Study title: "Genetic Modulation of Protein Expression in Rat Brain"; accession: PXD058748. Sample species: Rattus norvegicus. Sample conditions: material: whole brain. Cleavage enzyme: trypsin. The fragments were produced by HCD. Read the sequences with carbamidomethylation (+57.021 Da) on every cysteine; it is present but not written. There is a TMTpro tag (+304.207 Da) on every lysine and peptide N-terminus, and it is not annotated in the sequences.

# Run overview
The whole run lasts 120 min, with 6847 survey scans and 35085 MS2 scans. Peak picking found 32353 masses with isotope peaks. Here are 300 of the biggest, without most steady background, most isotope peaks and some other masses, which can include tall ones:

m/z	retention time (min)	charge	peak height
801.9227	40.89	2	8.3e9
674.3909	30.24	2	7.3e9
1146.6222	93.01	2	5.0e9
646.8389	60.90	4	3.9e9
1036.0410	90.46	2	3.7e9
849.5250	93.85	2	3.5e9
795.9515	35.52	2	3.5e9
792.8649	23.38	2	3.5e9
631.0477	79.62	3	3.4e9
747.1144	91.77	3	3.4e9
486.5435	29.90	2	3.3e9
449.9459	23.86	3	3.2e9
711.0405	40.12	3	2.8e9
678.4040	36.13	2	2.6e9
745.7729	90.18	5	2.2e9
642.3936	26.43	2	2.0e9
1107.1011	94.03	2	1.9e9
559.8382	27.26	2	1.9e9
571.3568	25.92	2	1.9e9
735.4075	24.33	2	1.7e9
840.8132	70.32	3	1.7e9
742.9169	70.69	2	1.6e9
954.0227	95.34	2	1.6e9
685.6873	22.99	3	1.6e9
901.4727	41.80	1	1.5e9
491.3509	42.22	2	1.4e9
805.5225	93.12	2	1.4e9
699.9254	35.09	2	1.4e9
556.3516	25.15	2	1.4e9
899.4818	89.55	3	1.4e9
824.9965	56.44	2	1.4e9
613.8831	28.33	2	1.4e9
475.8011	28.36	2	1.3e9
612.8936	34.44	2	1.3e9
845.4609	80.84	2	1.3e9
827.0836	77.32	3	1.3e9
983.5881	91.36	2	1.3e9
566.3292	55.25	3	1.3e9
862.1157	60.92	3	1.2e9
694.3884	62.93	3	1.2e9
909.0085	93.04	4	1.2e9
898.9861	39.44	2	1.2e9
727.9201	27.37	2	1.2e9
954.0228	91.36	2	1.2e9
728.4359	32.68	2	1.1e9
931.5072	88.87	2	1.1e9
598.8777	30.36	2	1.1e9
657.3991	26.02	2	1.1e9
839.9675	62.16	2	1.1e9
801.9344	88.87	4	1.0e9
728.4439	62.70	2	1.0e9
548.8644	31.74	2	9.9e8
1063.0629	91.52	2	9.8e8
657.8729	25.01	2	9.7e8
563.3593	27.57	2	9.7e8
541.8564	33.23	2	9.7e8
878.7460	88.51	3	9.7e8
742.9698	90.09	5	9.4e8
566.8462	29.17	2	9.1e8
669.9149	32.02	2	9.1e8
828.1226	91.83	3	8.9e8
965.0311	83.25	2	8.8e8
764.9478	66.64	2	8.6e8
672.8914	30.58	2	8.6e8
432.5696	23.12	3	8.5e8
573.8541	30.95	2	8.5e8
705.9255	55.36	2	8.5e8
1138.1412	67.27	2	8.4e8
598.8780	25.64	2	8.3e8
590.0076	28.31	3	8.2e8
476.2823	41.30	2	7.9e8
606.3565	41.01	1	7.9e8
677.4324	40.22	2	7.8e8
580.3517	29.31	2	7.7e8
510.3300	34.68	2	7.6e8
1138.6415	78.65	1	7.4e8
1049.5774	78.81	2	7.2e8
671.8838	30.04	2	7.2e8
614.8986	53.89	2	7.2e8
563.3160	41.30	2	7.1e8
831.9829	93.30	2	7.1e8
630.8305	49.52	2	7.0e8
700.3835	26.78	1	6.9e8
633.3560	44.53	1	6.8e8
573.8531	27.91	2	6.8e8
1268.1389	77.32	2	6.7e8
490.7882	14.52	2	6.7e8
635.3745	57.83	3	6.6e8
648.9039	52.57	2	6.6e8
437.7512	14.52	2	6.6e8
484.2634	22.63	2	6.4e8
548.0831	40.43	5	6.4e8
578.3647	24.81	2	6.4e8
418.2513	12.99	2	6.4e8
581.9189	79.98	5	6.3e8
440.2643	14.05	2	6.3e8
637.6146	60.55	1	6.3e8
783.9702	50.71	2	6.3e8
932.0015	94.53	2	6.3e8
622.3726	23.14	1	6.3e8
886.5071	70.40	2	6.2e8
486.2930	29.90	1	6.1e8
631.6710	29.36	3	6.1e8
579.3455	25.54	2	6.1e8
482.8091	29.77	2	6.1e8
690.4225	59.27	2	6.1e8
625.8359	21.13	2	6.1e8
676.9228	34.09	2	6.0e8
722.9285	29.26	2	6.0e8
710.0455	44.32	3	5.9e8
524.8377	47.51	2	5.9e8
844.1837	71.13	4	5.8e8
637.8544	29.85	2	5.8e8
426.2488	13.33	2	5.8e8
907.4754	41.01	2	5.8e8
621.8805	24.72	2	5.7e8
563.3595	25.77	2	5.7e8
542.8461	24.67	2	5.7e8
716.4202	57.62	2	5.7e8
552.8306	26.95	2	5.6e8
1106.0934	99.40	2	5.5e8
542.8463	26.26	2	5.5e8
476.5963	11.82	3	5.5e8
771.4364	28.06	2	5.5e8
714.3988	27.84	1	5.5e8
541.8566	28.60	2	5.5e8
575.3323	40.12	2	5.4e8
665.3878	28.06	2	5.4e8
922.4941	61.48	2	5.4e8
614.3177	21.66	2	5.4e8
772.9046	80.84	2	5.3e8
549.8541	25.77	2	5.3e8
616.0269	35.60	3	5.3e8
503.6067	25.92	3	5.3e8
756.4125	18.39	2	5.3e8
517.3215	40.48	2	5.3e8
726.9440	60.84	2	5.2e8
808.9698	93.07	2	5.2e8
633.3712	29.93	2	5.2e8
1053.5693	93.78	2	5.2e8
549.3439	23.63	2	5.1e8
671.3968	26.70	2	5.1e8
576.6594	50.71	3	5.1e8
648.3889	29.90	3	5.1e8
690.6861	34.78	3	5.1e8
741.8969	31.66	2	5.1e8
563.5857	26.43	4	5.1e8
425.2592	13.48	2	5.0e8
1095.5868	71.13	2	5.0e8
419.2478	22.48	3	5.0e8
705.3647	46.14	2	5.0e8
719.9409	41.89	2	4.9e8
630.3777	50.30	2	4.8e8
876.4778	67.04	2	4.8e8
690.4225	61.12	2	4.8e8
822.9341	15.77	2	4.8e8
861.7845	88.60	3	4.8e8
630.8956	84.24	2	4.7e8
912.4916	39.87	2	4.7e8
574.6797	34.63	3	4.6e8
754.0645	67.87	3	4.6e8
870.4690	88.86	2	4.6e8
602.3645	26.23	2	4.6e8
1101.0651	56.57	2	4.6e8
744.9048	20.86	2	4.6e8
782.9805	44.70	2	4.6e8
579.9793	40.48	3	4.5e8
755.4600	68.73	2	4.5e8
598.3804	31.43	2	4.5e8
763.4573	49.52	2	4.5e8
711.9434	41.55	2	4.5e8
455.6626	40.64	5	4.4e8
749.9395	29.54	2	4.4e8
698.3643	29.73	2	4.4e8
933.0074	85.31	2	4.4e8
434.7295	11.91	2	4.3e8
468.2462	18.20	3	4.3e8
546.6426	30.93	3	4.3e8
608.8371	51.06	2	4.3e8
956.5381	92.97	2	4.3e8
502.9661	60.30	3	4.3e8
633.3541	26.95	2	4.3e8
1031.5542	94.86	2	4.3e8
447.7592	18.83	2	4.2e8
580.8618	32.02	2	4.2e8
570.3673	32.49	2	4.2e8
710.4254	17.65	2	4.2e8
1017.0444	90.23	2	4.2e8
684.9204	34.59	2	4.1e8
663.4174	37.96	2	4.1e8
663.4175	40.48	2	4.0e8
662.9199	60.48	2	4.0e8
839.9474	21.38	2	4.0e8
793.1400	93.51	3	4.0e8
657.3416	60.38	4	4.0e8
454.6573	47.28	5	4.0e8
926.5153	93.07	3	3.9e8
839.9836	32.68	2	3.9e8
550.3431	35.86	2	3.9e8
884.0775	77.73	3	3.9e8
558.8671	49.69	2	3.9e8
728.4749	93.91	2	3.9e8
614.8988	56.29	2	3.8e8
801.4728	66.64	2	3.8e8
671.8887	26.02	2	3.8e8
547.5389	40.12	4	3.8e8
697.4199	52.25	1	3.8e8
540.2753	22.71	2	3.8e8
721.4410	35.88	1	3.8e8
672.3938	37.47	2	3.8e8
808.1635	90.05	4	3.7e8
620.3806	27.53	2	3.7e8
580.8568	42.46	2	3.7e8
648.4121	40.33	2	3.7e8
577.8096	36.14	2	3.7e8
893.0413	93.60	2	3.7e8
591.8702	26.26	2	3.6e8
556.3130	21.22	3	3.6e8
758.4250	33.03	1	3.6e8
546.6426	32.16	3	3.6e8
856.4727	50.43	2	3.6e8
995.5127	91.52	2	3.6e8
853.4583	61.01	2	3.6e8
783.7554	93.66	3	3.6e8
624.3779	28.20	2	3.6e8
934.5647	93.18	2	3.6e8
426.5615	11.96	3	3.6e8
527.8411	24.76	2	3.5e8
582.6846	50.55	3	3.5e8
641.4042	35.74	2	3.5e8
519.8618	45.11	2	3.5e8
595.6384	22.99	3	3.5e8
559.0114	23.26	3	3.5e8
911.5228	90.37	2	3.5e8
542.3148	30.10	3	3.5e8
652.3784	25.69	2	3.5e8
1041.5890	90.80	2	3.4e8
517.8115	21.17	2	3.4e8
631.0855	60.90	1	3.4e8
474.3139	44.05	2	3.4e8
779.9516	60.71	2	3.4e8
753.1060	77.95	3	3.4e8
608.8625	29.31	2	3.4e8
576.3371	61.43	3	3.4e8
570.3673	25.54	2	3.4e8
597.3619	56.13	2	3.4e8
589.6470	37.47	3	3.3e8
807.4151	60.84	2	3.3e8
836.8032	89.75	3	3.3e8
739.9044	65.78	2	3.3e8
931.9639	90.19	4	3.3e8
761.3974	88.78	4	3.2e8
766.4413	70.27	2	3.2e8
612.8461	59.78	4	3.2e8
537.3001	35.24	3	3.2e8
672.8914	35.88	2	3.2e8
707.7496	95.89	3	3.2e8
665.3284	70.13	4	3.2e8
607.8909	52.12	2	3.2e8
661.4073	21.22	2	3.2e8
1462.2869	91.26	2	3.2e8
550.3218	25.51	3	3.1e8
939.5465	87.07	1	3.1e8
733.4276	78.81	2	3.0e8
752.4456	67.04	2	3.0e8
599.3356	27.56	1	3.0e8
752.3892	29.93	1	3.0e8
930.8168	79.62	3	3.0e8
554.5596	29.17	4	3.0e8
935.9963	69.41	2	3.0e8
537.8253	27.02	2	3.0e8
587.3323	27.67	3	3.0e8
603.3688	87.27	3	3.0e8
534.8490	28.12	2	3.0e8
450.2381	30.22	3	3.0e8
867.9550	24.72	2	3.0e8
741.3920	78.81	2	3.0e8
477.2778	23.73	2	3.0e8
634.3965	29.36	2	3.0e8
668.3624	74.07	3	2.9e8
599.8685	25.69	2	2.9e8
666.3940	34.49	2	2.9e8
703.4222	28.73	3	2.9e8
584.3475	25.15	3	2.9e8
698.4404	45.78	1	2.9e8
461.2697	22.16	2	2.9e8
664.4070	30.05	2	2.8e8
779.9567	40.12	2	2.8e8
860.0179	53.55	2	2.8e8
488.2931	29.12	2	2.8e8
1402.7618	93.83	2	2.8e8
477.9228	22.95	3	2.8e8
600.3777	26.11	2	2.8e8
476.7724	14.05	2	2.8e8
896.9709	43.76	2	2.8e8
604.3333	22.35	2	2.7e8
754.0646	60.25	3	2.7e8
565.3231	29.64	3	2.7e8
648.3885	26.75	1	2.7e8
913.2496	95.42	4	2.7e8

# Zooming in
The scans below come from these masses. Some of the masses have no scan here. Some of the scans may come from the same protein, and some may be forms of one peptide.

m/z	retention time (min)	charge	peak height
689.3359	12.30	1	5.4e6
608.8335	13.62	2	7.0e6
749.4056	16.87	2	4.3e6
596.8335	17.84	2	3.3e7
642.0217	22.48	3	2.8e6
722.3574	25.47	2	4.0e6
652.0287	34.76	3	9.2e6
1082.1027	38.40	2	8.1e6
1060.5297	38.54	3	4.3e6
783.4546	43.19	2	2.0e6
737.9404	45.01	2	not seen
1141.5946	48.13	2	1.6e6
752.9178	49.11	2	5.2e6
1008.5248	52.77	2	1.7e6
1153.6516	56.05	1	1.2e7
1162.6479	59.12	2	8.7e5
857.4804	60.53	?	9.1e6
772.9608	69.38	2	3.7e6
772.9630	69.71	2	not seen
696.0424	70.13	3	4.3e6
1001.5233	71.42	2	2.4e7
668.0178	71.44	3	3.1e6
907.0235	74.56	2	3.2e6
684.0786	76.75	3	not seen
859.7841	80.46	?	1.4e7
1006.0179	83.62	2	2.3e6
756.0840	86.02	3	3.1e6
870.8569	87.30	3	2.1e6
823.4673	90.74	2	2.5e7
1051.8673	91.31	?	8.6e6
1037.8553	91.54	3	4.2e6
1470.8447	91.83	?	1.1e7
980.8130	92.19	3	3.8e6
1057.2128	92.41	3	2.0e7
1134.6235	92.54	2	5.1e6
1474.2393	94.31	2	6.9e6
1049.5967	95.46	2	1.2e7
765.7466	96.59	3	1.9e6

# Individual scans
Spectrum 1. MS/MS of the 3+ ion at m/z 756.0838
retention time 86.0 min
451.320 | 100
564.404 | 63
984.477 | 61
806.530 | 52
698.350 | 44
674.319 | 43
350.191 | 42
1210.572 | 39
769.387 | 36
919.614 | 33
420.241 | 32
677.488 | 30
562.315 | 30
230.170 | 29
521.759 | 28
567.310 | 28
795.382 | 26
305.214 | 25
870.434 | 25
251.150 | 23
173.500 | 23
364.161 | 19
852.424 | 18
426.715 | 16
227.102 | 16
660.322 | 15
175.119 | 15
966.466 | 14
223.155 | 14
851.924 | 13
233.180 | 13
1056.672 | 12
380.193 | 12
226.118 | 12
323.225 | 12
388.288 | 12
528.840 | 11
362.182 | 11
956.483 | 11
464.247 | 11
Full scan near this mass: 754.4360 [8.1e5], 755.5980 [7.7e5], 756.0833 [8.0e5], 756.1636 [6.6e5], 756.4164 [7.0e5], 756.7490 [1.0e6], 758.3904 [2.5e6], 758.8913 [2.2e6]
Fragment assignments: y1 +K 451.320, y2 +L 564.404, y3 +I 677.488, y4 +E 806.530, y5 +L 919.614, y6 +H 1056.672, y6++ 528.840, b1 +D 420.241, b2 +F 567.310, b3 +M 698.350, b4 +A 769.387, b5 +T 870.434, b6 +N 984.477, b8 +PE 1210.572, b9++ +H 674.319, b11++ +LE 795.382, b12++ +I 851.924, b5-H2O 852.424, b6-H2O 966.466, a6 956.483, internal-HL-CO 223.155, internal-PE 227.102, internal-HL 251.150, internal-EHL-H2O 362.182, internal-PEH 364.161, internal-EHL 380.193, intact tag 305.214
Plausible peptides:
1. DFMATNPEHLEILK: 99%

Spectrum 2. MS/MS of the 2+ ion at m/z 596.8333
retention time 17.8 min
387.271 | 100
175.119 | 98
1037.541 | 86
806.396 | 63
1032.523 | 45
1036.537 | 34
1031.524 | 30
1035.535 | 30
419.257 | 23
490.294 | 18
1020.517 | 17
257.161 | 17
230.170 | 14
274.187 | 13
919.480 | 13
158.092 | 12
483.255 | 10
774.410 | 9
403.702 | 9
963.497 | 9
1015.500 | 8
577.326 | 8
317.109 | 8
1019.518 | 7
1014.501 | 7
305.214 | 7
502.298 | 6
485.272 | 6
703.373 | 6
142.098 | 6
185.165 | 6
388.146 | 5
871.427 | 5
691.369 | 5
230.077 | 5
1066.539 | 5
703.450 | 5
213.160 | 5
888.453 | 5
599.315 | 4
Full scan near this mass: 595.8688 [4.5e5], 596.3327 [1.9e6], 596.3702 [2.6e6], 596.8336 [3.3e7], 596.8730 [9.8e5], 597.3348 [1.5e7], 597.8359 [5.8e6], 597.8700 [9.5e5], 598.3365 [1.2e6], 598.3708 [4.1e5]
Fragment assignments: y1 +R 175.119, y2 +V 274.187, y3 +I 387.271, y4 +D 502.298, y6 +SN 703.373, y7 +A 774.410, b1 +N 419.257, b2 +A 490.294, b3 +S 577.326, b4 +N 691.369, b5 +D 806.396, b6 +I 919.480, y1-NH3 158.092, y2-NH3 257.161, y4-NH3 485.272, y5-NH3 599.315, internal-IV-CO 185.165, internal-IV 213.160, internal-ND 230.077, internal-SND 317.109, internal-ASND 388.146, intact tag 305.214
Plausible peptides:
1. NASNDIVR: 99%

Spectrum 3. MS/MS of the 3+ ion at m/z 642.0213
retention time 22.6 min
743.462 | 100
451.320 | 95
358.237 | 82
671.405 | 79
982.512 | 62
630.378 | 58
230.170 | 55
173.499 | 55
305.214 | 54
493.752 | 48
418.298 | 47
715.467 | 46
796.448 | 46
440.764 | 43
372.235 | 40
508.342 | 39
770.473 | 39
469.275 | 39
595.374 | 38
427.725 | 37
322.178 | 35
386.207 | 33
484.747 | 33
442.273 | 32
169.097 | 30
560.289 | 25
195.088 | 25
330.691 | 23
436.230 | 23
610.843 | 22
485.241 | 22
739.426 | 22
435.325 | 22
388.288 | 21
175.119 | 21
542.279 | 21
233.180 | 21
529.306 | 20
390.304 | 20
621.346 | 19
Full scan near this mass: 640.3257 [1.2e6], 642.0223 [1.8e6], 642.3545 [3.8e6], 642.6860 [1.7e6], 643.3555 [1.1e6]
Fragment assignments: y1 +K 451.320, y3 +GY 671.405, y4 +V 770.473, b1 +H 442.273, b2 +S 529.306, b3++ +N 322.178, b4++ +Q 386.207, b6++ +TN 493.752, b7++ +P 542.279, b5-H2O++ 427.725, b6-H2O++ 484.747, b6-NH3++ 485.241, intact tag 305.214
Plausible peptides:
1. HSNQTNPAVGYK: 99%

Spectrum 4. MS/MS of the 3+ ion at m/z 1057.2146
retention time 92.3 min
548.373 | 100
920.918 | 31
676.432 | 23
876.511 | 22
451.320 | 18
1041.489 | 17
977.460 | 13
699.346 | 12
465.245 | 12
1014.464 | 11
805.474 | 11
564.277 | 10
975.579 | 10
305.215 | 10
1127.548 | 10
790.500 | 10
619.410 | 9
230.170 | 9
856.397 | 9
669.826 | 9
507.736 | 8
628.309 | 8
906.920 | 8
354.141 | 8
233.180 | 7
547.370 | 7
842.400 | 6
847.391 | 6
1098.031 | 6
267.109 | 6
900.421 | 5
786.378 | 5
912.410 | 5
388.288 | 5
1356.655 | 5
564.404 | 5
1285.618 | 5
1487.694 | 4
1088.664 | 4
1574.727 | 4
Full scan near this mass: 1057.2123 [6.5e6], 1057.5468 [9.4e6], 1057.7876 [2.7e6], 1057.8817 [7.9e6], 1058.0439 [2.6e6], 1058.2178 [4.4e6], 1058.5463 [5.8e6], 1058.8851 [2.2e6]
Fragment assignments: y1 +K 451.320, y2 +P 548.373, y3 +A 619.410, y4 +G 676.432, y5 +E 805.474, y6 +A 876.511, y7 +V 975.579, y8 +L 1088.664, b1 +C 465.245, b2 +Y 628.309, b3 +A 699.346, b4 +S 786.378, b5 +N 900.421, b6 +N 1014.464, b7 +L 1127.548, b9 +GT 1285.618, b10 +A 1356.655, b11 +M 1487.694, b12 +S 1574.727, b13++ +H 856.397, b14++ +E 920.918, b15++ +I 977.460, b16++ +Q 1041.489, b17++ +L 1098.031, b13-H2O++ 847.391, b14-NH3++ 912.410, internal-HE 267.109, internal-SHE 354.141, intact tag 305.215
Plausible peptides:
1. CYASNNLGTAMSHEIQLVAEGAPK: 99%

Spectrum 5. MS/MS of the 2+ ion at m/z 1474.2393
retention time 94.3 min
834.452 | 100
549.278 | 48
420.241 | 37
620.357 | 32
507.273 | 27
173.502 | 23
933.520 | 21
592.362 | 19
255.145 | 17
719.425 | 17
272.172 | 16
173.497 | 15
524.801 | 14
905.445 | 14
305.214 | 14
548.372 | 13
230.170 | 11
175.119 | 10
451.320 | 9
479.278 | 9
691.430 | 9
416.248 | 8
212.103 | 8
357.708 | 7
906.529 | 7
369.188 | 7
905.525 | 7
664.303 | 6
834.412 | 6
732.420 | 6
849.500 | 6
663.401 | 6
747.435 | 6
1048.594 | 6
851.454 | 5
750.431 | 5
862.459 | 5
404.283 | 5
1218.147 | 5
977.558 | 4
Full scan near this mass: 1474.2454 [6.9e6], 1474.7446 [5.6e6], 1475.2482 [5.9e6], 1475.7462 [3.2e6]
Fragment assignments: y1 +R 175.119, y2 +P 272.172, y4 +YN 549.278, y5 +D 664.303, y7 +AV 834.412, y8 +A 905.445, b1 +D 420.241, b2 +S 507.273, b3 +L 620.357, b4 +V 719.425, b5 +D 834.452, b6 +V 933.520, y2-NH3 255.145, y3-NH3 369.188, a2 479.278, a3 592.362, a4 691.430, a6 905.525, internal-PN 212.103, intact tag 305.214, a6 M+1 906.529
Plausible peptides:
1. DSLVDVPFPNSYQYIAAVDYNPR: 99%

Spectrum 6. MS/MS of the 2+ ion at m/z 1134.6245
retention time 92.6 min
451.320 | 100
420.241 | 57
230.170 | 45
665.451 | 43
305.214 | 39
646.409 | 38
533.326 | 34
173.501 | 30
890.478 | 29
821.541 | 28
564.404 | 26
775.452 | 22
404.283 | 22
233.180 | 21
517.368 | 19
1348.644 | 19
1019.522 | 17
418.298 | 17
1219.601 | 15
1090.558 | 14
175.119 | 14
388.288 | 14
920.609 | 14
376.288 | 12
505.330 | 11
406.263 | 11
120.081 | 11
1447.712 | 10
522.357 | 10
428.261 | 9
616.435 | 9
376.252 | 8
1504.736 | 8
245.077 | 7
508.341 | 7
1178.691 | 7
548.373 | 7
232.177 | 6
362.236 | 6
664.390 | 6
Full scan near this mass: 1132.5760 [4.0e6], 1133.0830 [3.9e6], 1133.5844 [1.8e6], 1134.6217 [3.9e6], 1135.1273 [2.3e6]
Fragment assignments: y1 +K 451.320, y2 +L 564.404, y3 +T 665.451, y5 +GV 821.541, y6 +V 920.609, y8 +EE 1178.691, b1 +D 420.241, b2 +L 533.326, b3 +I 646.409, b4 +E 775.452, b5 +D 890.478, b6 +E 1019.522, b7 +A 1090.558, b8 +E 1219.601, b9 +E 1348.644, b10 +V 1447.712, b11 +G 1504.736, a2 505.330, internal-ED 245.077, intact tag 305.214
Plausible peptides:
1. DLIEDEAEEVGVTLK: 99%

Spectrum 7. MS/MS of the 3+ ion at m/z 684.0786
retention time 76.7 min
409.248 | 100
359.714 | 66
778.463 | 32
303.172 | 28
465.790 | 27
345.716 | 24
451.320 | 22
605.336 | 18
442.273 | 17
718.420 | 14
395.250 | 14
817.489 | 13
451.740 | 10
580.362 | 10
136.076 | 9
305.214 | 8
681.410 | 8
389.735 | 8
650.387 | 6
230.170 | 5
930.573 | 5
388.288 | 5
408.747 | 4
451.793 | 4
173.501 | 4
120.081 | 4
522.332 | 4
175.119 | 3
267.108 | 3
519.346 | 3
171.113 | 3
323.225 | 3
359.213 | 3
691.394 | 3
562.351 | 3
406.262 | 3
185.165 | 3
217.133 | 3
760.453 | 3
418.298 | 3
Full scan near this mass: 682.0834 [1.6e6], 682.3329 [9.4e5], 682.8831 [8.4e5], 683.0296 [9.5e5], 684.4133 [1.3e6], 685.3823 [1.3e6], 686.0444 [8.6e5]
Fragment assignments: y1 +K 451.320, y2 +E 580.362, y3 +T 681.410, y4 +P 778.463, y4++ 389.735, b1 +H 442.273, b2 +Y 605.336, b2++ 303.172, b3 +I 718.420, b3++ 359.714, b4 +V 817.489, b4++ 409.248, b5 +L 930.573, b5++ 465.790, b6++ +L 522.332, y2-H2O 562.351, y4-H2O 760.453, immonium Y 136.076, intact tag 305.214
Plausible peptides:
1. HYIVLLASAPTEK: 99%

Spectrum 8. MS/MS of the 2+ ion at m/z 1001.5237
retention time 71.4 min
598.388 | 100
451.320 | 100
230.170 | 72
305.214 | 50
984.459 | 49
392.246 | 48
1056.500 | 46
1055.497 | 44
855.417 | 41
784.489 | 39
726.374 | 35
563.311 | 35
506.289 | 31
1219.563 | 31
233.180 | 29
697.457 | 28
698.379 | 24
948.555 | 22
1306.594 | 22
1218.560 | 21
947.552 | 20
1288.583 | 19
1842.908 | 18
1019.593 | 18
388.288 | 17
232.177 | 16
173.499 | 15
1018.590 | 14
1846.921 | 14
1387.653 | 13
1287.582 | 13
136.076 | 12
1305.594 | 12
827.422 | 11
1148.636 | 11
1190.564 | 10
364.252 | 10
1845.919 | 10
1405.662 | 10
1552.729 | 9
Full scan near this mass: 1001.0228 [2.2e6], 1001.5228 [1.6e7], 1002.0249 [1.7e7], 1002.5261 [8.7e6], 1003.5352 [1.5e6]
Fragment assignments: y1 +K 451.320, y2 +F 598.388, y3 +V 697.457, y4 +S 784.489, y5 +Y 947.552, y6 +A 1018.590, b1 +S 392.246, b2 +N 506.289, b3 +G 563.311, b4 +Y 726.374, b5 +E 855.417, b6 +E 984.459, b7 +A 1055.497, b8 +Y 1218.560, b9 +S 1305.594, b9-H2O 1287.582, a1 364.252, a4 698.379, a5 827.422, a8 1190.564, immonium Y 136.076, intact tag 305.214, y5 M+1 948.555, y6 M+1 1019.593, b7 M+1 1056.500, b8 M+1 1219.563, b9-H2O M+1 1288.583
Plausible peptides:
1. SNGYEEAYSVFK: 99%

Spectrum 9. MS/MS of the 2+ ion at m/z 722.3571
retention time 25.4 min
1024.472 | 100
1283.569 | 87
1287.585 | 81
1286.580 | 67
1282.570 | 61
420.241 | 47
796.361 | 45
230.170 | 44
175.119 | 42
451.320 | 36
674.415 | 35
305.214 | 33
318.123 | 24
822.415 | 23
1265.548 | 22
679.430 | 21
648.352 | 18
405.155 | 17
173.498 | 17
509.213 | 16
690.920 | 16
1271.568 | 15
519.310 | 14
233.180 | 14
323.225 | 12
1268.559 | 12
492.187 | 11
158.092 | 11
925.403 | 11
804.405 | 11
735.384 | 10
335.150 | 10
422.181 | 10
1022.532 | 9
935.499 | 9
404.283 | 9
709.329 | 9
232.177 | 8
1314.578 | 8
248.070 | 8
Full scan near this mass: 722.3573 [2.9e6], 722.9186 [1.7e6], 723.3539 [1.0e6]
Fragment assignments: y1 +R 175.119, y2 +C 335.150, y3 +S 422.181, y4 +S 509.213, y6 +SL 709.329, y7 +S 796.361, y8 +E 925.403, y9 +V 1024.472, b1 +D 420.241, b2 +V 519.310, b3 +E 648.352, b4 +S 735.384, b5 +S 822.415, b6 +L 935.499, b7 +S 1022.532, y1-NH3 158.092, y2-NH3 318.123, y3-NH3 405.155, y4-NH3 492.187, b5-H2O 804.405, internal-SC 248.070, intact tag 305.214
Plausible peptides:
1. DVESSLSSCR: 99%

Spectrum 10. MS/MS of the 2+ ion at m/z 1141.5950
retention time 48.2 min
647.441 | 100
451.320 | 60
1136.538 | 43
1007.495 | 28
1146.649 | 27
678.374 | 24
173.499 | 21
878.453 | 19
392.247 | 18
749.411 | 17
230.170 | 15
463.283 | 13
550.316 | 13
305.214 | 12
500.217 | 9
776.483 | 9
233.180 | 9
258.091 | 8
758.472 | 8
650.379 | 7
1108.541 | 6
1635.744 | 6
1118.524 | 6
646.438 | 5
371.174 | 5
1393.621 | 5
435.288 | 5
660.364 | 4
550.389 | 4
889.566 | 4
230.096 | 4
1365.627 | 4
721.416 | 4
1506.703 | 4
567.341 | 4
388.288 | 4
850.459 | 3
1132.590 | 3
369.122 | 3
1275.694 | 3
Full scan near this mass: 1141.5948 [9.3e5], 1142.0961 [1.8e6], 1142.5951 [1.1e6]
Fragment assignments: y1 +K 451.320, y2 +V 550.389, y3 +P 647.441, y4 +E 776.483, y5 +L 889.566, y7 +PC 1146.649, y8 +E 1275.694, b1 +S 392.247, b2 +A 463.283, b3 +S 550.316, b4 +Q 678.374, b5 +A 749.411, b6 +E 878.453, b7 +E 1007.495, b8 +E 1136.538, b10 +PC 1393.621, b11 +L 1506.703, b12 +E 1635.744, y4-H2O 758.472, b4-H2O 660.364, b8-H2O 1118.524, a2 435.288, a4 650.379, a5 721.416, a6 850.459, a8 1108.541, a10 1365.627, parent-H2O++ 1132.590, internal-PC-CO 230.096, internal-PC 258.091, internal-PCL 371.174, internal-EPCL 500.217, intact tag 305.214
Plausible peptides:
1. SASQAEEEPCLEPVK: 99%

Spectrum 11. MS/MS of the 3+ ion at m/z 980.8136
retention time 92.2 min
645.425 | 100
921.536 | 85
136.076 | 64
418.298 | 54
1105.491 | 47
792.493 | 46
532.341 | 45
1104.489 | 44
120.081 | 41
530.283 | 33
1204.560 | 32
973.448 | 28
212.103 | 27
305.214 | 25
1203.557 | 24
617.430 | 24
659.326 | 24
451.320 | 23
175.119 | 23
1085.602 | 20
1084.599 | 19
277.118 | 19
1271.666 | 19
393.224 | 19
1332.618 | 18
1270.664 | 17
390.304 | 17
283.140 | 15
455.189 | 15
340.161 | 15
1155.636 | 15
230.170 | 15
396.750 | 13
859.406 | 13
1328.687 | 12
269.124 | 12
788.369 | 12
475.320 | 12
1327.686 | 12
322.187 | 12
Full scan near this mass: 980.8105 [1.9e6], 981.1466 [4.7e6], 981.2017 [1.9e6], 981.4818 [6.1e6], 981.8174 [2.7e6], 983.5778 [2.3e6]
Fragment assignments: y1 +R 175.119, y2 +F 322.187, y3 +A 393.224, y4 +H 530.283, y5 +E 659.326, y6 +E 788.369, y7 +A 859.406, y8 +N 973.448, y9 +M 1104.489, y10 +V 1203.557, b1 +I 418.298, b2 +G 475.320, b3 +G 532.341, b4 +I 645.425, b5 +F 792.493, b6 +E 921.536, b7 +Y 1084.599, b8 +A 1155.636, b9 +D 1270.664, b10 +G 1327.686, a1 390.304, a4 617.430, internal-PN 212.103, internal-GPN 269.124, internal-FE 277.118, internal-PNA 283.140, internal-GPNA 340.161, immonium F 120.081, immonium Y 136.076, intact tag 305.214, b7 M+1 1085.602, y9 M+1 1105.491, y10 M+1 1204.560, b9 M+1 1271.666, b10 M+1 1328.687
Plausible peptides:
1. IGGIFEYADGPNAQVMNAEEHAFR: 99%

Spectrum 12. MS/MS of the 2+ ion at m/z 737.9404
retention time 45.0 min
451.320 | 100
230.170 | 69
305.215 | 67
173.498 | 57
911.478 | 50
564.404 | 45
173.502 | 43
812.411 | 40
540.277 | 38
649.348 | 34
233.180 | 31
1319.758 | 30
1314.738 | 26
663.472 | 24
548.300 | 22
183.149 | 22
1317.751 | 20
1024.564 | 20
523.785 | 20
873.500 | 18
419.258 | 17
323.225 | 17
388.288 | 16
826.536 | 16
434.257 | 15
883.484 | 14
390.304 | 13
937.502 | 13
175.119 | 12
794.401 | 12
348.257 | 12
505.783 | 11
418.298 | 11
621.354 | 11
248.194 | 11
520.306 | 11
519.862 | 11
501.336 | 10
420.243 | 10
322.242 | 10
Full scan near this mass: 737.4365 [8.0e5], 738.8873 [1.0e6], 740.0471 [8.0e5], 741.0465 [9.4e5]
Fragment assignments: y1 +K 451.320, y2 +L 564.404, y3 +V 663.472, y4 +Y 826.536, b1 +N 419.258, b2 +E 548.300, b3 +T 649.348, b4 +Y 812.411, b5 +V 911.478, b6 +L 1024.564, b4-H2O 794.401, a2 520.306, a3 621.354, a5 883.484, intact tag 305.215
Plausible peptides:
1. NETYVLK: 99%

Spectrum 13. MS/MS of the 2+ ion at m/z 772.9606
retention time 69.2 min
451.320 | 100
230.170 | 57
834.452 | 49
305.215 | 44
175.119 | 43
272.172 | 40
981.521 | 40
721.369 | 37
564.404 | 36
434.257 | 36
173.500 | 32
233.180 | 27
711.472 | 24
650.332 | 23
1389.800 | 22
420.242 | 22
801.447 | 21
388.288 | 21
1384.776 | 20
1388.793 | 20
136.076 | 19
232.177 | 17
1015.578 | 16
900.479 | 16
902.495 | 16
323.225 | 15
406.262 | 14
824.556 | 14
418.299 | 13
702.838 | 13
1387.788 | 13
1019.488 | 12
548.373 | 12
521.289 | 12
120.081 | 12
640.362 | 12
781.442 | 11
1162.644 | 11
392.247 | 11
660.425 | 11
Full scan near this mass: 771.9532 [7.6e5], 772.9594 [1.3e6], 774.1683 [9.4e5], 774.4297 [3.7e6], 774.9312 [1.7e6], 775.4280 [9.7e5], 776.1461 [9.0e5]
Fragment assignments: y1 +K 451.320, y2 +L 564.404, y3 +F 711.472, y4 +L 824.556, b1 +E 434.257, b2 +S 521.289, b3 +E 650.332, b4 +A 721.369, b5 +L 834.452, b6 +F 981.521, a1 406.262, immonium F 120.081, intact tag 305.215
Plausible peptides:
1. ESEALFLK: 99%

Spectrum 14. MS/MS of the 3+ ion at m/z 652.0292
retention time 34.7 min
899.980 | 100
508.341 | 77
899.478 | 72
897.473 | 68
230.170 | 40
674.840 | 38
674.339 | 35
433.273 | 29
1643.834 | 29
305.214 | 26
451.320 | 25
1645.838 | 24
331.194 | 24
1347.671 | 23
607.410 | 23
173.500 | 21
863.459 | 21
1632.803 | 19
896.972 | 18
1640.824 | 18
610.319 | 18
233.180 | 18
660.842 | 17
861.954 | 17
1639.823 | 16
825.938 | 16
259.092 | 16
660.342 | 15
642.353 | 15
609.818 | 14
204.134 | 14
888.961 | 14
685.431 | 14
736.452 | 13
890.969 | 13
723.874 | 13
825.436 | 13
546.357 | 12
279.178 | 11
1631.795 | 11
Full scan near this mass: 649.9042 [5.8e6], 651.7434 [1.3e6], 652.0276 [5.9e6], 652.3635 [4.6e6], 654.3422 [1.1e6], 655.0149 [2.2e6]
Fragment assignments: y1 +K 451.320, y2 +G 508.341, y3 +V 607.410, y4 +E 736.452, b1 +Q 433.273, b2 +L 546.357, b7++ 609.818, b8 +E 1347.671, b8++ 674.339, b9++ +V 723.874, b3-NH3 685.431, intact tag 305.214, b7++ M+1 610.319, b8++ M+1 674.840
Plausible peptides:
1. QLREEEEEVGK: 99%

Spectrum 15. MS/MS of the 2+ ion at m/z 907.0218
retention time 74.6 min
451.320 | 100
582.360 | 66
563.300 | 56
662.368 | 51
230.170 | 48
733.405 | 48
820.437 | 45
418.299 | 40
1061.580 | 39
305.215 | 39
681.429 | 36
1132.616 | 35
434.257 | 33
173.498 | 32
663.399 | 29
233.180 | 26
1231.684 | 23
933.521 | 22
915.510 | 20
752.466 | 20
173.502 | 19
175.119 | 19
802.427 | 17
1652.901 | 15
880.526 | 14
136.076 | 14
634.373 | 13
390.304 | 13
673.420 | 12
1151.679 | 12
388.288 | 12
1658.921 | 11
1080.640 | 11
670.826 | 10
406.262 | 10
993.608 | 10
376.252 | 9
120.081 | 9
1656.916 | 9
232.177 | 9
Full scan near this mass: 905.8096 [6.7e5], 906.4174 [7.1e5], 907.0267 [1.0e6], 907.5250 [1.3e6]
Fragment assignments: y1 +K 451.320, y2 +M 582.360, y3 +V 681.429, y4 +A 752.466, y5 +Q 880.526, y6 +L 993.608, y7 +S 1080.640, y8 +A 1151.679, b1 +E 434.257, b2 +E 563.300, b3 +V 662.368, b4 +A 733.405, b5 +S 820.437, b6 +L 933.521, b7 +Q 1061.580, b8 +A 1132.616, b9 +V 1231.684, b5-H2O 802.427, b6-H2O 915.510, a1 406.262, a3 634.373, intact tag 305.215
Plausible peptides:
1. EEVASLQAVMK: 99%

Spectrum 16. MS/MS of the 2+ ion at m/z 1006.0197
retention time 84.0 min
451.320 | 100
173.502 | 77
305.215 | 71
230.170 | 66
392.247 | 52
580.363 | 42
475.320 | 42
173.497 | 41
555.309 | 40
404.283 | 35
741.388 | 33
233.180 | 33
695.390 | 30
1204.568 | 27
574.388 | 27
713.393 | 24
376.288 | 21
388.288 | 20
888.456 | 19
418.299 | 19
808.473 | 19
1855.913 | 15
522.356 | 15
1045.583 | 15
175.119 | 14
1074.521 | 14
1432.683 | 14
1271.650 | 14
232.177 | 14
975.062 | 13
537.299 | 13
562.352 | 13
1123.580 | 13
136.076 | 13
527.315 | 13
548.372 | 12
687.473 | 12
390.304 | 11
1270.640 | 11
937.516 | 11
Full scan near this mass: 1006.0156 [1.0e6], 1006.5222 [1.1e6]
Fragment assignments: y1 +K 451.320, y2 +E 580.363, y3 +D 695.390, y4 +I 808.473, y5 +E 937.516, y7 +GE 1123.580, y8 +F 1270.640, b1 +S 392.247, b2 +Y 555.309, b3 +W 741.388, b4 +F 888.456, b6 +GE 1074.521, y2-H2O 562.352, b2-H2O 537.299, a2 527.315, a3 713.393, immonium Y 136.076, intact tag 305.215, y8 M+1 1271.650
Plausible peptides:
1. SYWFGEEIDEK: 99%

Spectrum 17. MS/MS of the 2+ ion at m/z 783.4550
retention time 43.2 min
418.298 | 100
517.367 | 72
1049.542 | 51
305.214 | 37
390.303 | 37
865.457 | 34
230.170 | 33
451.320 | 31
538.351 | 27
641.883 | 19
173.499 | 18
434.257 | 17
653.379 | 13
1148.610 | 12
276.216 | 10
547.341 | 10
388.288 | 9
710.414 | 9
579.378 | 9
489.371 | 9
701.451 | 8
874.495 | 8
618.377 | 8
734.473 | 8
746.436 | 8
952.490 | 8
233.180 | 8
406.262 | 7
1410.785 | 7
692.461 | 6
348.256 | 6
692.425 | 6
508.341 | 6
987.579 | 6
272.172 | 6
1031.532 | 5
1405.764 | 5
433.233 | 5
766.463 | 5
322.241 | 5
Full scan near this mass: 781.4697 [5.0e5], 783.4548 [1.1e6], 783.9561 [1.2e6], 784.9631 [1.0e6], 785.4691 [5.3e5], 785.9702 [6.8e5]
Fragment assignments: y1 +K 451.320, y2 +S 538.351, y3 +D 653.379, y5 +PD 865.457, y5++ 433.233, y6 +S 952.490, y7 +P 1049.542, y8 +V 1148.610, b1 +I 418.298, b2 +V 517.367, b4 +PS 701.451, y7-H2O 1031.532, a1 390.303, a2 489.371, intact tag 305.214
Plausible peptides:
1. IVPSPDDSK: 99%
Probably co-isolated: ELAQQIQK (2+), giving b2 547.341, y2 579.378, b3 618.377, y3 692.461, b4 746.436, b5 874.495, b6 987.579

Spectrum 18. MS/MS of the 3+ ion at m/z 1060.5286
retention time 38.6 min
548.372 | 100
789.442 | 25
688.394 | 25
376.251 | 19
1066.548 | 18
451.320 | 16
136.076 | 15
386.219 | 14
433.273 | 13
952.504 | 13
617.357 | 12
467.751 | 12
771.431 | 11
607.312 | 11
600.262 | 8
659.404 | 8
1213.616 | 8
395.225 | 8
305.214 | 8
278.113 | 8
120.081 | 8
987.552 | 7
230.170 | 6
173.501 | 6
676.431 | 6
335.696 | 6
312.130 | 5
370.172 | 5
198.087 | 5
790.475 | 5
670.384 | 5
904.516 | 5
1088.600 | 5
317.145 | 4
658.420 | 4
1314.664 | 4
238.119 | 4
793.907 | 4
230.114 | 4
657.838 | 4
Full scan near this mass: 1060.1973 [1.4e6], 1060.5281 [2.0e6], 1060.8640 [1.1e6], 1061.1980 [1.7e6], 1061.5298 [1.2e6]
Fragment assignments: y1 +K 451.320, y2 +P 548.372, y3 +Q 676.431, y4 +N 790.475, y5 +N 904.516, b1 +A 376.251, b2 +G 433.273, b4 +PS 617.357, b5 +A 688.394, b6 +T 789.442, b7 +Y 952.504, b8 +N 1066.548, b9 +F 1213.616, b10 +T 1314.664, y3-H2O 658.420, y3-NH3 659.404, y6-H2O 987.552, y7-CH4SO 1088.600, b5-H2O 670.384, b6-H2O 771.431, internal-TQ 230.114, internal-YN 278.113, internal-TQS 317.145, internal-PSAN 370.172, immonium F 120.081, immonium Y 136.076, intact tag 305.214
Plausible peptides:
1. AGPSATYNFTQSPSANEM[Oxidation]TNNQPK: 90%

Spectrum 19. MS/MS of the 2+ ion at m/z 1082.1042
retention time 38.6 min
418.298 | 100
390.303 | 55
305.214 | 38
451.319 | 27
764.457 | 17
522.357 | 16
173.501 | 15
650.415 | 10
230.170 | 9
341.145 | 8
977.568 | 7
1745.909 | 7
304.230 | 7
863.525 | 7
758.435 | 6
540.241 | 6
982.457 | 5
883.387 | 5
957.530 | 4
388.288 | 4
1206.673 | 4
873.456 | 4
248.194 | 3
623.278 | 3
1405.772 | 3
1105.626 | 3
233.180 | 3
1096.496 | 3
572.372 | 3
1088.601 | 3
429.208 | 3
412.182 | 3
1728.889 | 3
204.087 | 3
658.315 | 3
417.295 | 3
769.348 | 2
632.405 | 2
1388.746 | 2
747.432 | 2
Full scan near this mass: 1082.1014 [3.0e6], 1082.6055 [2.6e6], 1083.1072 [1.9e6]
Fragment assignments: y1 +K 451.319, y2 +A 522.357, y3 +Q 650.415, y4 +N 764.457, y5 +V 863.525, y6 +N 977.568, y7 +Q 1105.626, y8 +T 1206.673, y10 +AQ 1405.772, y14 1745.909, y14++ 873.456, b1 +I 418.298, b3 +PG 572.372, b5 +AD 758.435, b7 +AQ 957.530, y3-H2O 632.405, y4-NH3 747.432, y7-NH3 1088.601, y10-NH3 1388.746, y14-NH3 1728.889, a1 390.303, internal-PGAD 341.145, internal-PGADA 412.182, internal-AQTQ 429.208, internal-PGADAQ 540.241, intact tag 305.214
Plausible peptides:
1. IPGADAQTQNVNQAK: 99%

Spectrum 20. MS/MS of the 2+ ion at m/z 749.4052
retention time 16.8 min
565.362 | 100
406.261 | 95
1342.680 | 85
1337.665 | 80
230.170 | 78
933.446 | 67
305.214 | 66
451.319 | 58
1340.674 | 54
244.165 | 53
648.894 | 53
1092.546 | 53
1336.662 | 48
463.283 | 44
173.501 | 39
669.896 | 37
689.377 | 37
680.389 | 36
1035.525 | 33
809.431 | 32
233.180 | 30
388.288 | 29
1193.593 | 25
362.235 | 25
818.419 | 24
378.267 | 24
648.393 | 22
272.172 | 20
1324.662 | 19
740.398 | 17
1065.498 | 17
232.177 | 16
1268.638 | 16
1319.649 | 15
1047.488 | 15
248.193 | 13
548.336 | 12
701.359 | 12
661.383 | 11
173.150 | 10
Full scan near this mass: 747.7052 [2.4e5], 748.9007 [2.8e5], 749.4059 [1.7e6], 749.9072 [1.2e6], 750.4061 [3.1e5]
Fragment assignments: y1 +K 451.319, y2 +N 565.362, y3 +D 680.389, y4 +E 809.431, y6 +PE 1035.525, y7 +G 1092.546, b1 +T 406.261, b2 +G 463.283, b4 +PE 689.377, b5 +E 818.419, b6 +D 933.446, b7 +N 1047.488, y2-NH3 548.336, a1 378.267, a4 661.383, parent-H2O++ 740.398, intact tag 305.214
Plausible peptides:
1. TGPEEDNK: 99%

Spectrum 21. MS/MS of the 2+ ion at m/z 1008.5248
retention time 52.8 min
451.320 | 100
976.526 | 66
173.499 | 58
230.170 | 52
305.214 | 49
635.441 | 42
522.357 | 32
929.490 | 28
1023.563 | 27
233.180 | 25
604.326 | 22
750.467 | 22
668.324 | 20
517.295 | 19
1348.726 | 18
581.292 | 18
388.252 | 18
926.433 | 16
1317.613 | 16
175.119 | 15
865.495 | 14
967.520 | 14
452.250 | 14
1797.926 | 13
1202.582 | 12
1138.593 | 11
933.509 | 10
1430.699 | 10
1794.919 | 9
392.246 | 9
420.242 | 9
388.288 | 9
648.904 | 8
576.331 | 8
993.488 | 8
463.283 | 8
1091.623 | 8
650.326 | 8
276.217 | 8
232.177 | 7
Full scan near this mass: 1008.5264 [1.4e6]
Fragment assignments: y1 +K 451.320, y2 +A 522.357, y3 +L 635.441, y4 +D 750.467, y5 +D 865.495, y7 +SA 1023.563, y8 +D 1138.593, y10 +PI 1348.726, b1 +M[Oxidation] 452.250, b2 +E 581.292, b3 +S 668.324, b6 +PID 993.488, b2-CH4SO 517.295, b3-CH4SO 604.326, b6-CH4SO 929.490, b9-CH4SO 1202.582, b10-CH4SO 1317.613, b11-CH4SO 1430.699, parent-CH4SO++ 976.526, intact tag 305.214
Plausible peptides:
1. M[Oxidation]ESPIDSADDLAK: 99%

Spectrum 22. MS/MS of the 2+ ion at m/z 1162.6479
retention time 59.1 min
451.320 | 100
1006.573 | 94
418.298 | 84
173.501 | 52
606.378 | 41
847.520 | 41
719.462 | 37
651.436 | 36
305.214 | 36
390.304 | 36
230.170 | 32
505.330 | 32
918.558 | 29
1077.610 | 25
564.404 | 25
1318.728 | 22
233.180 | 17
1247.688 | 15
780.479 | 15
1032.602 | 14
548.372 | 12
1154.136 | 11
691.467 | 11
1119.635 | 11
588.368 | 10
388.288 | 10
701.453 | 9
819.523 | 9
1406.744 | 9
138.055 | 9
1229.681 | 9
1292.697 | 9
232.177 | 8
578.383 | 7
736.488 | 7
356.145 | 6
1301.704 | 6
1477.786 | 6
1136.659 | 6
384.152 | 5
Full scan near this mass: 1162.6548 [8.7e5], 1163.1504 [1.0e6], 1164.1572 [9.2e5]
Fragment assignments: y1 +K 451.320, y2 +I 564.404, y3 +S 651.436, y4 +E 780.479, y6 +PE 1006.573, y7 +A 1077.610, y9 +SQ 1292.697, y10 +N 1406.744, y11 +A 1477.786, b1 +I 418.298, b2 +S 505.330, b3 +T 606.378, b4 +L 719.462, b5 +Q 847.520, b6 +A 918.558, b7 +N 1032.602, b8 +S 1119.635, b9 +Q 1247.688, b10 +A 1318.728, b3-H2O 588.368, b4-H2O 701.453, b9-H2O 1229.681, b10-NH3 1301.704, a1 390.304, a3 578.383, a4 691.467, a5 819.523, parent-NH3++ 1154.136, internal-PEE 356.145, intact tag 305.214
Plausible peptides:
1. ISTLQANSQAPEESIK: 99%

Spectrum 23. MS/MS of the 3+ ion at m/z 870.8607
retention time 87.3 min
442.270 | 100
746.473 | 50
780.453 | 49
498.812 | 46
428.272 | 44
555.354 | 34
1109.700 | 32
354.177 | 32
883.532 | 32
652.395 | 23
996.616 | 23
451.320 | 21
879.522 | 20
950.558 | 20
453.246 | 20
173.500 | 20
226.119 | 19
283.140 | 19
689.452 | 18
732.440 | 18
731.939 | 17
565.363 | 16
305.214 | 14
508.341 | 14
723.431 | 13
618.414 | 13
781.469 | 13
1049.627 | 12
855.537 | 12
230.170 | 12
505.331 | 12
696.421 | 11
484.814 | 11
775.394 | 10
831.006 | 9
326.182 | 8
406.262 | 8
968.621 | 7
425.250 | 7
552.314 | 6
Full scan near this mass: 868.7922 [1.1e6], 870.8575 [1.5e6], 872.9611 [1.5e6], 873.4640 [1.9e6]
Fragment assignments: y1 +K 451.320, y2 +G 508.341, y3 +G 565.363, y4 +S 652.395, y5 +A 723.431, y6 +G 780.453, y7 +V 879.522, y8 +A 950.558, y9 +V 1049.627, b1 +T 406.262, b2 +V 505.331, b3 +L 618.414, b4 +A 689.452, b5 +G 746.473, b6 +H 883.532, b6++ 442.270, b7 +L 996.616, b7++ 498.812, b8 +L 1109.700, b8++ 555.354, b11++ +PQG 696.421, b12++ +A 731.939, b13++ +V 781.469, b14++ +V 831.006, a6 855.537, a7 968.621, internal-PQ 226.119, internal-PQG 283.140, internal-PQGA 354.177, internal-PQGAV 453.246, internal-PQGAVV 552.314, intact tag 305.214, b12++ M+1 732.440
Plausible peptides:
1. TVLAGHLLPQGAVVAVGASGGK: 99%

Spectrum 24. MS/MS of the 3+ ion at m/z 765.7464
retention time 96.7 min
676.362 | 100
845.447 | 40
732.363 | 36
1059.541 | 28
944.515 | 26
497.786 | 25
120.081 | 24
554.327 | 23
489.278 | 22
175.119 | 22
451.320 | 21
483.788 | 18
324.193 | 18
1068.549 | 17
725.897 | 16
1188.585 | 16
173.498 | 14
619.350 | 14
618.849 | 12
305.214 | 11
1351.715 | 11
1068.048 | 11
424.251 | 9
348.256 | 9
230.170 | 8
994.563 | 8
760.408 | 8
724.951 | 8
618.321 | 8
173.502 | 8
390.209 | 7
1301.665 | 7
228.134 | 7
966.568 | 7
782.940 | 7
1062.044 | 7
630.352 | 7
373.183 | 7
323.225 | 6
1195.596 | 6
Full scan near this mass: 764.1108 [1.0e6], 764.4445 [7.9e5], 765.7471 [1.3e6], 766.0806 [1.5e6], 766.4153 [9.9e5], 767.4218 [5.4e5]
Fragment assignments: y1 +R 175.119, y3 +QS 390.209, y4 +V 489.278, y5 +E 618.321, y6 +N 732.363, y7 +L 845.447, y8 +V 944.515, y9 +D 1059.541, y10 +E 1188.585, y11 +L 1301.665, b3++ +RGE 324.193, b5++ +VT 424.251, b6 +F 994.563, b6++ 497.786, b7++ +L 554.327, b8++ +E 618.849, b9 +D 1351.715, b9++ 676.362, b10++ +V 725.897, y3-NH3 373.183, b3-NH3 630.352, a6 966.568, internal-LN 228.134, immonium F 120.081, intact tag 305.214, b8++ M+1 619.350
Plausible peptides:
1. RGEVTFLEDVLNEVQSR: 99%

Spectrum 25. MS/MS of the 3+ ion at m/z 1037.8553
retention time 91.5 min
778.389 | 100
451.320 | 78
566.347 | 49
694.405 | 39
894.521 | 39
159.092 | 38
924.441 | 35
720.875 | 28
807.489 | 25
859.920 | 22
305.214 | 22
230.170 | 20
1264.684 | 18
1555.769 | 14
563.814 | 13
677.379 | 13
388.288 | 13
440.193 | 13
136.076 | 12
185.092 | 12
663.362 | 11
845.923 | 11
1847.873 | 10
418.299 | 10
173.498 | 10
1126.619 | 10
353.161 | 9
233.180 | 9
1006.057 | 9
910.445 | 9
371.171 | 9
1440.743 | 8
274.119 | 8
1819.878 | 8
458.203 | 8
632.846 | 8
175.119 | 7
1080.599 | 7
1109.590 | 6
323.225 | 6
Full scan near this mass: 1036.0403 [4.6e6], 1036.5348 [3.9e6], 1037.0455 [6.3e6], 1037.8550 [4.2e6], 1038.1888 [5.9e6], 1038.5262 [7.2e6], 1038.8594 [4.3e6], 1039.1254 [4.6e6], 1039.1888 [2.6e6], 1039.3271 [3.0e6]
Fragment assignments: y1 +K 451.320, y2 +D 566.347, y3 +Q 694.405, y4 +L 807.489, y5 +S 894.521, y6 +W 1080.599, y8 +PS 1264.684, y8++ 632.846, b6 1126.619, b6++ 563.814, b8++ +AQ 663.362, b9 +D 1440.743, b9++ 720.875, b10 +D 1555.769, b10++ 778.389, b11++ +Y 859.920, b12 +E 1847.873, b12++ 924.441, y3-NH3 677.379, b6-NH3 1109.590, a12 1819.878, internal-PS 185.092, internal-SW 274.119, internal-PSW-H2O 353.161, internal-PSW 371.171, internal-PSWS 458.203, immonium Y 136.076, immonium W 159.092, intact tag 305.214
Plausible peptides:
1. FREFLEAQDDYEPSWSLQDK: 99%

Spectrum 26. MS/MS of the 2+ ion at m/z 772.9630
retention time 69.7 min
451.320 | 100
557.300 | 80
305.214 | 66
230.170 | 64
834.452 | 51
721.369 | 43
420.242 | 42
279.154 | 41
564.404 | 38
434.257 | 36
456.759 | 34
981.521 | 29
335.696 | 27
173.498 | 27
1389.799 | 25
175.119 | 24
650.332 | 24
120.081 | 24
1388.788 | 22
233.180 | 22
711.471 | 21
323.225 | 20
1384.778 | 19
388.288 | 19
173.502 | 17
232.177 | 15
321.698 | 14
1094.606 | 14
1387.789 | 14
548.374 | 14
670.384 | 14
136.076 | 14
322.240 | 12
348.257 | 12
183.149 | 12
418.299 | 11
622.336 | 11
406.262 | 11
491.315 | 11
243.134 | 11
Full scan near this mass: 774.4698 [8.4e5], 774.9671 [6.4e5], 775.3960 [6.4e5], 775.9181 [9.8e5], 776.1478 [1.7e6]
The same precursor as scan 13 and at about the same time. Recurring here: that scan's b1, b3, b4, b5, b6, y1, y2 and y3.
Fragment assignments: y1 +K 451.320, y2 +L 564.404, y3 +F 711.471, b1 +E 434.257, b3 +SE 650.332, b4 +A 721.369, b5 +L 834.452, b6 +F 981.521, b7 +L 1094.606, a1 406.262, a3 622.336, immonium F 120.081, intact tag 305.214
Plausible peptides:
1. ESEALFLK: 99%

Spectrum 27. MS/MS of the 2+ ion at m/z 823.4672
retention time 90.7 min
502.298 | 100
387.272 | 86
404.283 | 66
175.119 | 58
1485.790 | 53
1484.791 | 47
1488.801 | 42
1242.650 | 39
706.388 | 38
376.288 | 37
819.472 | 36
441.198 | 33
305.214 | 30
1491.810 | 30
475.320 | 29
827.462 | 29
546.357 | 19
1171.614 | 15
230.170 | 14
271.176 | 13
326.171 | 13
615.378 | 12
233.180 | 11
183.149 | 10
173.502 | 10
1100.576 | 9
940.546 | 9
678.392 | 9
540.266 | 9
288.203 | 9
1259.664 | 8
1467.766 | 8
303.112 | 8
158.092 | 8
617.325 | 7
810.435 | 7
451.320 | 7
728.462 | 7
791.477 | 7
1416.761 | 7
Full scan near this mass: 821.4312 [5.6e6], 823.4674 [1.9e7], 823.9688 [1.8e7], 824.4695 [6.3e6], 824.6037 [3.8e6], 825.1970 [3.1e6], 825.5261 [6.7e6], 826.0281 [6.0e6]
Fragment assignments: y1 +R 175.119, y2 +L 288.203, y3 +V 387.272, y4 +D 502.298, y5 +D 617.325, y7 +PI 827.462, y8 +L 940.546, y9 +C 1100.576, y10 +A 1171.614, y11 +A 1242.650, b1 +V 404.283, b2 +A 475.320, b3 +A 546.357, b4 +C 706.388, b5 +L 819.472, b9 1259.664, y1-NH3 158.092, y2-NH3 271.176, y7-NH3 810.435, a1 376.288, a4 678.392, a5 791.477, internal-AAC 303.112, internal-PID 326.171, internal-PIDD 441.198, internal-PIDDV 540.266, intact tag 305.214
Plausible peptides:
1. VAACLPIDDVLR: 99%

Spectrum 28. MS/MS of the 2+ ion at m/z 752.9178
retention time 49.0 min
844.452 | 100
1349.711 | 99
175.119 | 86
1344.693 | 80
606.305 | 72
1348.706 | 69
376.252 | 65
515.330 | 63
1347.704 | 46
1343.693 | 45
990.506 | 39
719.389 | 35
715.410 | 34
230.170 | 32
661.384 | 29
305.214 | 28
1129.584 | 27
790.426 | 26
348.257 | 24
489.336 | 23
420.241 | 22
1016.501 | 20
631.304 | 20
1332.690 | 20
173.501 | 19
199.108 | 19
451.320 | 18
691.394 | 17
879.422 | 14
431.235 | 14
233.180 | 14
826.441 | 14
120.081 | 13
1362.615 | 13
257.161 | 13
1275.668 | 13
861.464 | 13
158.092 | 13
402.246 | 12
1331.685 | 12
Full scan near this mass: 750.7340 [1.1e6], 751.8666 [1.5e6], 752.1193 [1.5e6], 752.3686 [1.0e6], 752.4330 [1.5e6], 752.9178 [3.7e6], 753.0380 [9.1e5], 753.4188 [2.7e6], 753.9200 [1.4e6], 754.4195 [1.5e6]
Fragment assignments: y1 +R 175.119, y4 +GAV 402.246, y5 +L 515.330, y7 +AE 715.410, y8 +E 844.452, y10 +GD 1016.501, y11 +L 1129.584, b1 +A 376.252, b2 +L 489.336, b4 +GD 661.384, b5 +E 790.426, b6 +A 861.464, b7 +E 990.506, y1-NH3 158.092, y2-NH3 257.161, y8-H2O 826.441, a1 348.257, intact tag 305.214
Plausible peptides:
1. ALGDEAELGAVR: 99%

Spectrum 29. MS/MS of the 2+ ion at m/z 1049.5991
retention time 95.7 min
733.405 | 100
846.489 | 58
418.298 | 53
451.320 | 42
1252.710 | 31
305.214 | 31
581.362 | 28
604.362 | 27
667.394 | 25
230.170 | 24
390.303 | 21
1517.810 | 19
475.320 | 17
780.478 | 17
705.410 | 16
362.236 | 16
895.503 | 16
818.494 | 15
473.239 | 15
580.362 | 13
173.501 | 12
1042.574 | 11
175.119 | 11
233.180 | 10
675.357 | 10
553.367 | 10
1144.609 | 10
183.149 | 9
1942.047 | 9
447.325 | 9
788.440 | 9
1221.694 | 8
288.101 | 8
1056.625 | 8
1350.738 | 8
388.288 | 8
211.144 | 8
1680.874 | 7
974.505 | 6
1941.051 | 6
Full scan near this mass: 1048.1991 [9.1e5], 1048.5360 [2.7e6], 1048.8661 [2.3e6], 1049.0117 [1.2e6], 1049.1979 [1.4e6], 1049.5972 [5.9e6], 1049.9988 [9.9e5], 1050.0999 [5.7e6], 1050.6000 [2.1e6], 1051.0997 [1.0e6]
Fragment assignments: y1 +K 451.320, y2 +E 580.362, y3 +S 667.394, y4 +I 780.478, y5 +D 895.503, y6 +F 1042.574, y8 +PI 1252.710, b1 +G 362.236, b2 +L 475.320, b3 +E 604.362, b4 +E 733.405, b5 +I 846.489, b7 +PI 1056.625, a2 447.325, a4 705.410, a5 818.494, internal-IP-CO 183.149, internal-IP 211.144, internal-PIFD 473.239, intact tag 305.214
Plausible peptides:
1. GLEEIPIFDISEK: 99%

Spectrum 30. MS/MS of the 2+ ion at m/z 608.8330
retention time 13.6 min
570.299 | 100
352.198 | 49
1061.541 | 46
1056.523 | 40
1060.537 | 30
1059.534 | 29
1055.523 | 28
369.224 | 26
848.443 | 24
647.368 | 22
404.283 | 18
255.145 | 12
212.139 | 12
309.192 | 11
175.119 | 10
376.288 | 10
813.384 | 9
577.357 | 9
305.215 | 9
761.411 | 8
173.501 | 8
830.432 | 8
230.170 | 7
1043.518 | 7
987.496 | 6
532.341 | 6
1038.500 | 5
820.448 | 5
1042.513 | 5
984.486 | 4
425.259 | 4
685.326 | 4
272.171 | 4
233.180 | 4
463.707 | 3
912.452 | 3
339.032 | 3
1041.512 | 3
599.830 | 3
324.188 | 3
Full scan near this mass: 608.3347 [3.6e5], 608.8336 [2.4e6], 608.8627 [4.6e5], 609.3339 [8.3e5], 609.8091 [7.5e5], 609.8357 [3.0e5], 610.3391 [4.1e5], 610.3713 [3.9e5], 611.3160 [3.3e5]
Fragment assignments: y1 +R 175.119, y2 +P 272.171, y3 +P 369.224, y6 +GGS 570.299, y7 +D 685.326, y8 +Q 813.384, b1 +V 404.283, b2 +Q 532.341, b3 +D 647.368, b5 +GG 761.411, b6 +S 848.443, y2-NH3 255.145, y3-NH3 352.198, b6-H2O 830.432, a1 376.288, a6 820.448, parent-H2O++ 599.830, intact tag 305.215
Plausible peptides:
1. VQDGGSPPR: 99%

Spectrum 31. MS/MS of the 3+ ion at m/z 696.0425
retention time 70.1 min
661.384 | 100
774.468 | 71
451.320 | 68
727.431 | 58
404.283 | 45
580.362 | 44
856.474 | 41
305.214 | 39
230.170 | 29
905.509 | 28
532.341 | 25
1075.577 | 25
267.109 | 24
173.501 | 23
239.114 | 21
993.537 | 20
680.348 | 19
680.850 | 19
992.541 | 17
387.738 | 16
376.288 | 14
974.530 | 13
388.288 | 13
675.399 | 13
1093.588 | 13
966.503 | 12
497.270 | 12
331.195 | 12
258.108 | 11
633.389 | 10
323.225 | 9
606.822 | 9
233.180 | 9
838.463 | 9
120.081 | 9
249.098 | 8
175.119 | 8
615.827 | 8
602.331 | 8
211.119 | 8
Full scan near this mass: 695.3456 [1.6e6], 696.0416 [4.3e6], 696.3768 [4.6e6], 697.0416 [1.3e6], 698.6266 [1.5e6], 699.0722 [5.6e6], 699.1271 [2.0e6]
Fragment assignments: y1 +K 451.320, y2 +E 580.362, y3 +F 727.431, y4 +E 856.474, y5 +H 993.537, y5++ 497.270, b1 +V 404.283, b2 +Q 532.341, b3 +E 661.384, b4 +L 774.468, b5 +M 905.509, b6 +S 992.541, b7 +T 1093.588, b8++ +H 615.827, b9++ +E 680.348, y4-H2O 838.463, b6-H2O 974.530, b7-H2O 1075.577, b8-H2O++ 606.822, a1 376.288, a3 633.389, internal-TH-CO 211.119, internal-TH 239.114, internal-HE-H2O 249.098, internal-QE 258.108, internal-HE 267.109, immonium F 120.081, intact tag 305.214, b9++ M+1 680.850
Plausible peptides:
1. VQELMSTHEFEK: 99%

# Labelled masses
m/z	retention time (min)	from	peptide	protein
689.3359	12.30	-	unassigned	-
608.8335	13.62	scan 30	VQDGGSPPR	Pcdh1
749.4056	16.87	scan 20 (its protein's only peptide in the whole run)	TGPEEDNK	Plxna2 (rests on one peptide)
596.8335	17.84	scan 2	NASNDIVR	Psmd1
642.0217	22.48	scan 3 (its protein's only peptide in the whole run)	HSNQTNPAVGYK	Ttc21b (rests on one peptide)
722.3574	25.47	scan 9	DVESSLSSCR	Abca1
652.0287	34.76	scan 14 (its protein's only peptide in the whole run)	QLREEEEEVGK	Ccdc12 (rests on one peptide)
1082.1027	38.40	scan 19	IPGADAQTQNVNQAK	Maged1
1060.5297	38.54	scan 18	AGPSATYNFTQSPSANEM[Oxidation]TNNQPK	Maged1
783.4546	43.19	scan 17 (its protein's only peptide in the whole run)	IVPSPDDSK	Inpp5f (rests on one peptide)
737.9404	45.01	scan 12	NETYVLK	Rif1
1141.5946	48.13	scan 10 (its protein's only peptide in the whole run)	SASQAEEEPCLEPVK	Cacnb2 (rests on one peptide)
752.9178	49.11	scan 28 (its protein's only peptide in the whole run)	ALGDEAELGAVR	Mrgpre (rests on one peptide)
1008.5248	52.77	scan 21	M[Oxidation]ESPIDSADDLAK	Grik3 (or a close relative)
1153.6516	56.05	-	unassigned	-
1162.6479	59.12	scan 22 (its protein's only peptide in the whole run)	ISTLQANSQAPEESIK	Fhod3 (rests on one peptide)
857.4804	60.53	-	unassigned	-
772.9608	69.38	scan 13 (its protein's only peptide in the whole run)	ESEALFLK	Tmtc4 (rests on one peptide)
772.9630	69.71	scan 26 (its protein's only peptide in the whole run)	ESEALFLK	Tmtc4 (rests on one peptide)
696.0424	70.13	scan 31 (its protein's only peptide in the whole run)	VQELMSTHEFEK	Mtus2 (rests on one peptide)
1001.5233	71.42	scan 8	SNGYEEAYSVFK	Pafah1b1
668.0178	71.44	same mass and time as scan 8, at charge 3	SNGYEEAYSVFK	Pafah1b1
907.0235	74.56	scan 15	EEVASLQAVMK	Rabep1
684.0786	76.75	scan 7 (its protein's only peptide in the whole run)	HYIVLLASAPTEK	Papola (rests on one peptide)
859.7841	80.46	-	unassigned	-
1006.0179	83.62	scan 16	SYWFGEEIDEK	Abca1
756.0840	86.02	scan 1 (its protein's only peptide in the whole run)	DFMATNPEHLEILK	Edem3 (rests on one peptide)
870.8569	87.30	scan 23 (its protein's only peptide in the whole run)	TVLAGHLLPQGAVVAVGASGGK	Ctu1 (rests on one peptide)
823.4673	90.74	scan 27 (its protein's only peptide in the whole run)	VAACLPIDDVLR	Crbn (rests on one peptide)
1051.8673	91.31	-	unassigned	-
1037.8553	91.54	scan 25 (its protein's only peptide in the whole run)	FREFLEAQDDYEPSWSLQDK	Arfgap1 (rests on one peptide)
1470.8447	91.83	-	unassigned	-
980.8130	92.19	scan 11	IGGIFEYADGPNAQVMNAEEHAFR	Grik3
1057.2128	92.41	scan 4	CYASNNLGTAMSHEIQLVAEGAPK	L1cam
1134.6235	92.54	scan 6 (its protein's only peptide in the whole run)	DLIEDEAEEVGVTLK	Irak1 (rests on one peptide)
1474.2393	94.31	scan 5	DSLVDVPFPNSYQYIAAVDYNPR	Adgrl3
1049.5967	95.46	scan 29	GLEEIPIFDISEK	Rif1
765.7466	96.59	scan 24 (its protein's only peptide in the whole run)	RGEVTFLEDVLNEVQSR	Rars2 (rests on one peptide)

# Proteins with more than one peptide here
- Scans 9 and 16: 2 peptides of P-type phospholipid transporter (Abca1, A0A8I5ZLK5). These scans cover residues 863-873 and 1134-1143 of its 2263 residues.
- Scans 11 and 21: 2 peptides of Glutamate receptor ionotropic, kainate 3 (Grik3, P42264). These scans cover residues 38-61 and 666-678 of its 919 residues. 1 of the peptides could also come from a close relative.
- Scans 12 and 29: 2 peptides of Telomere-associated protein RIF1 (Rif1, A0A8I6AHX2). These scans cover residues 251-257 and 2329-2341 of its 2430 residues.
- Scans 18 and 19: 2 peptides of Melanoma-associated antigen D1 (Maged1, Q9ES73). These scans cover residues 157-180 and 191-205 of its 775 residues.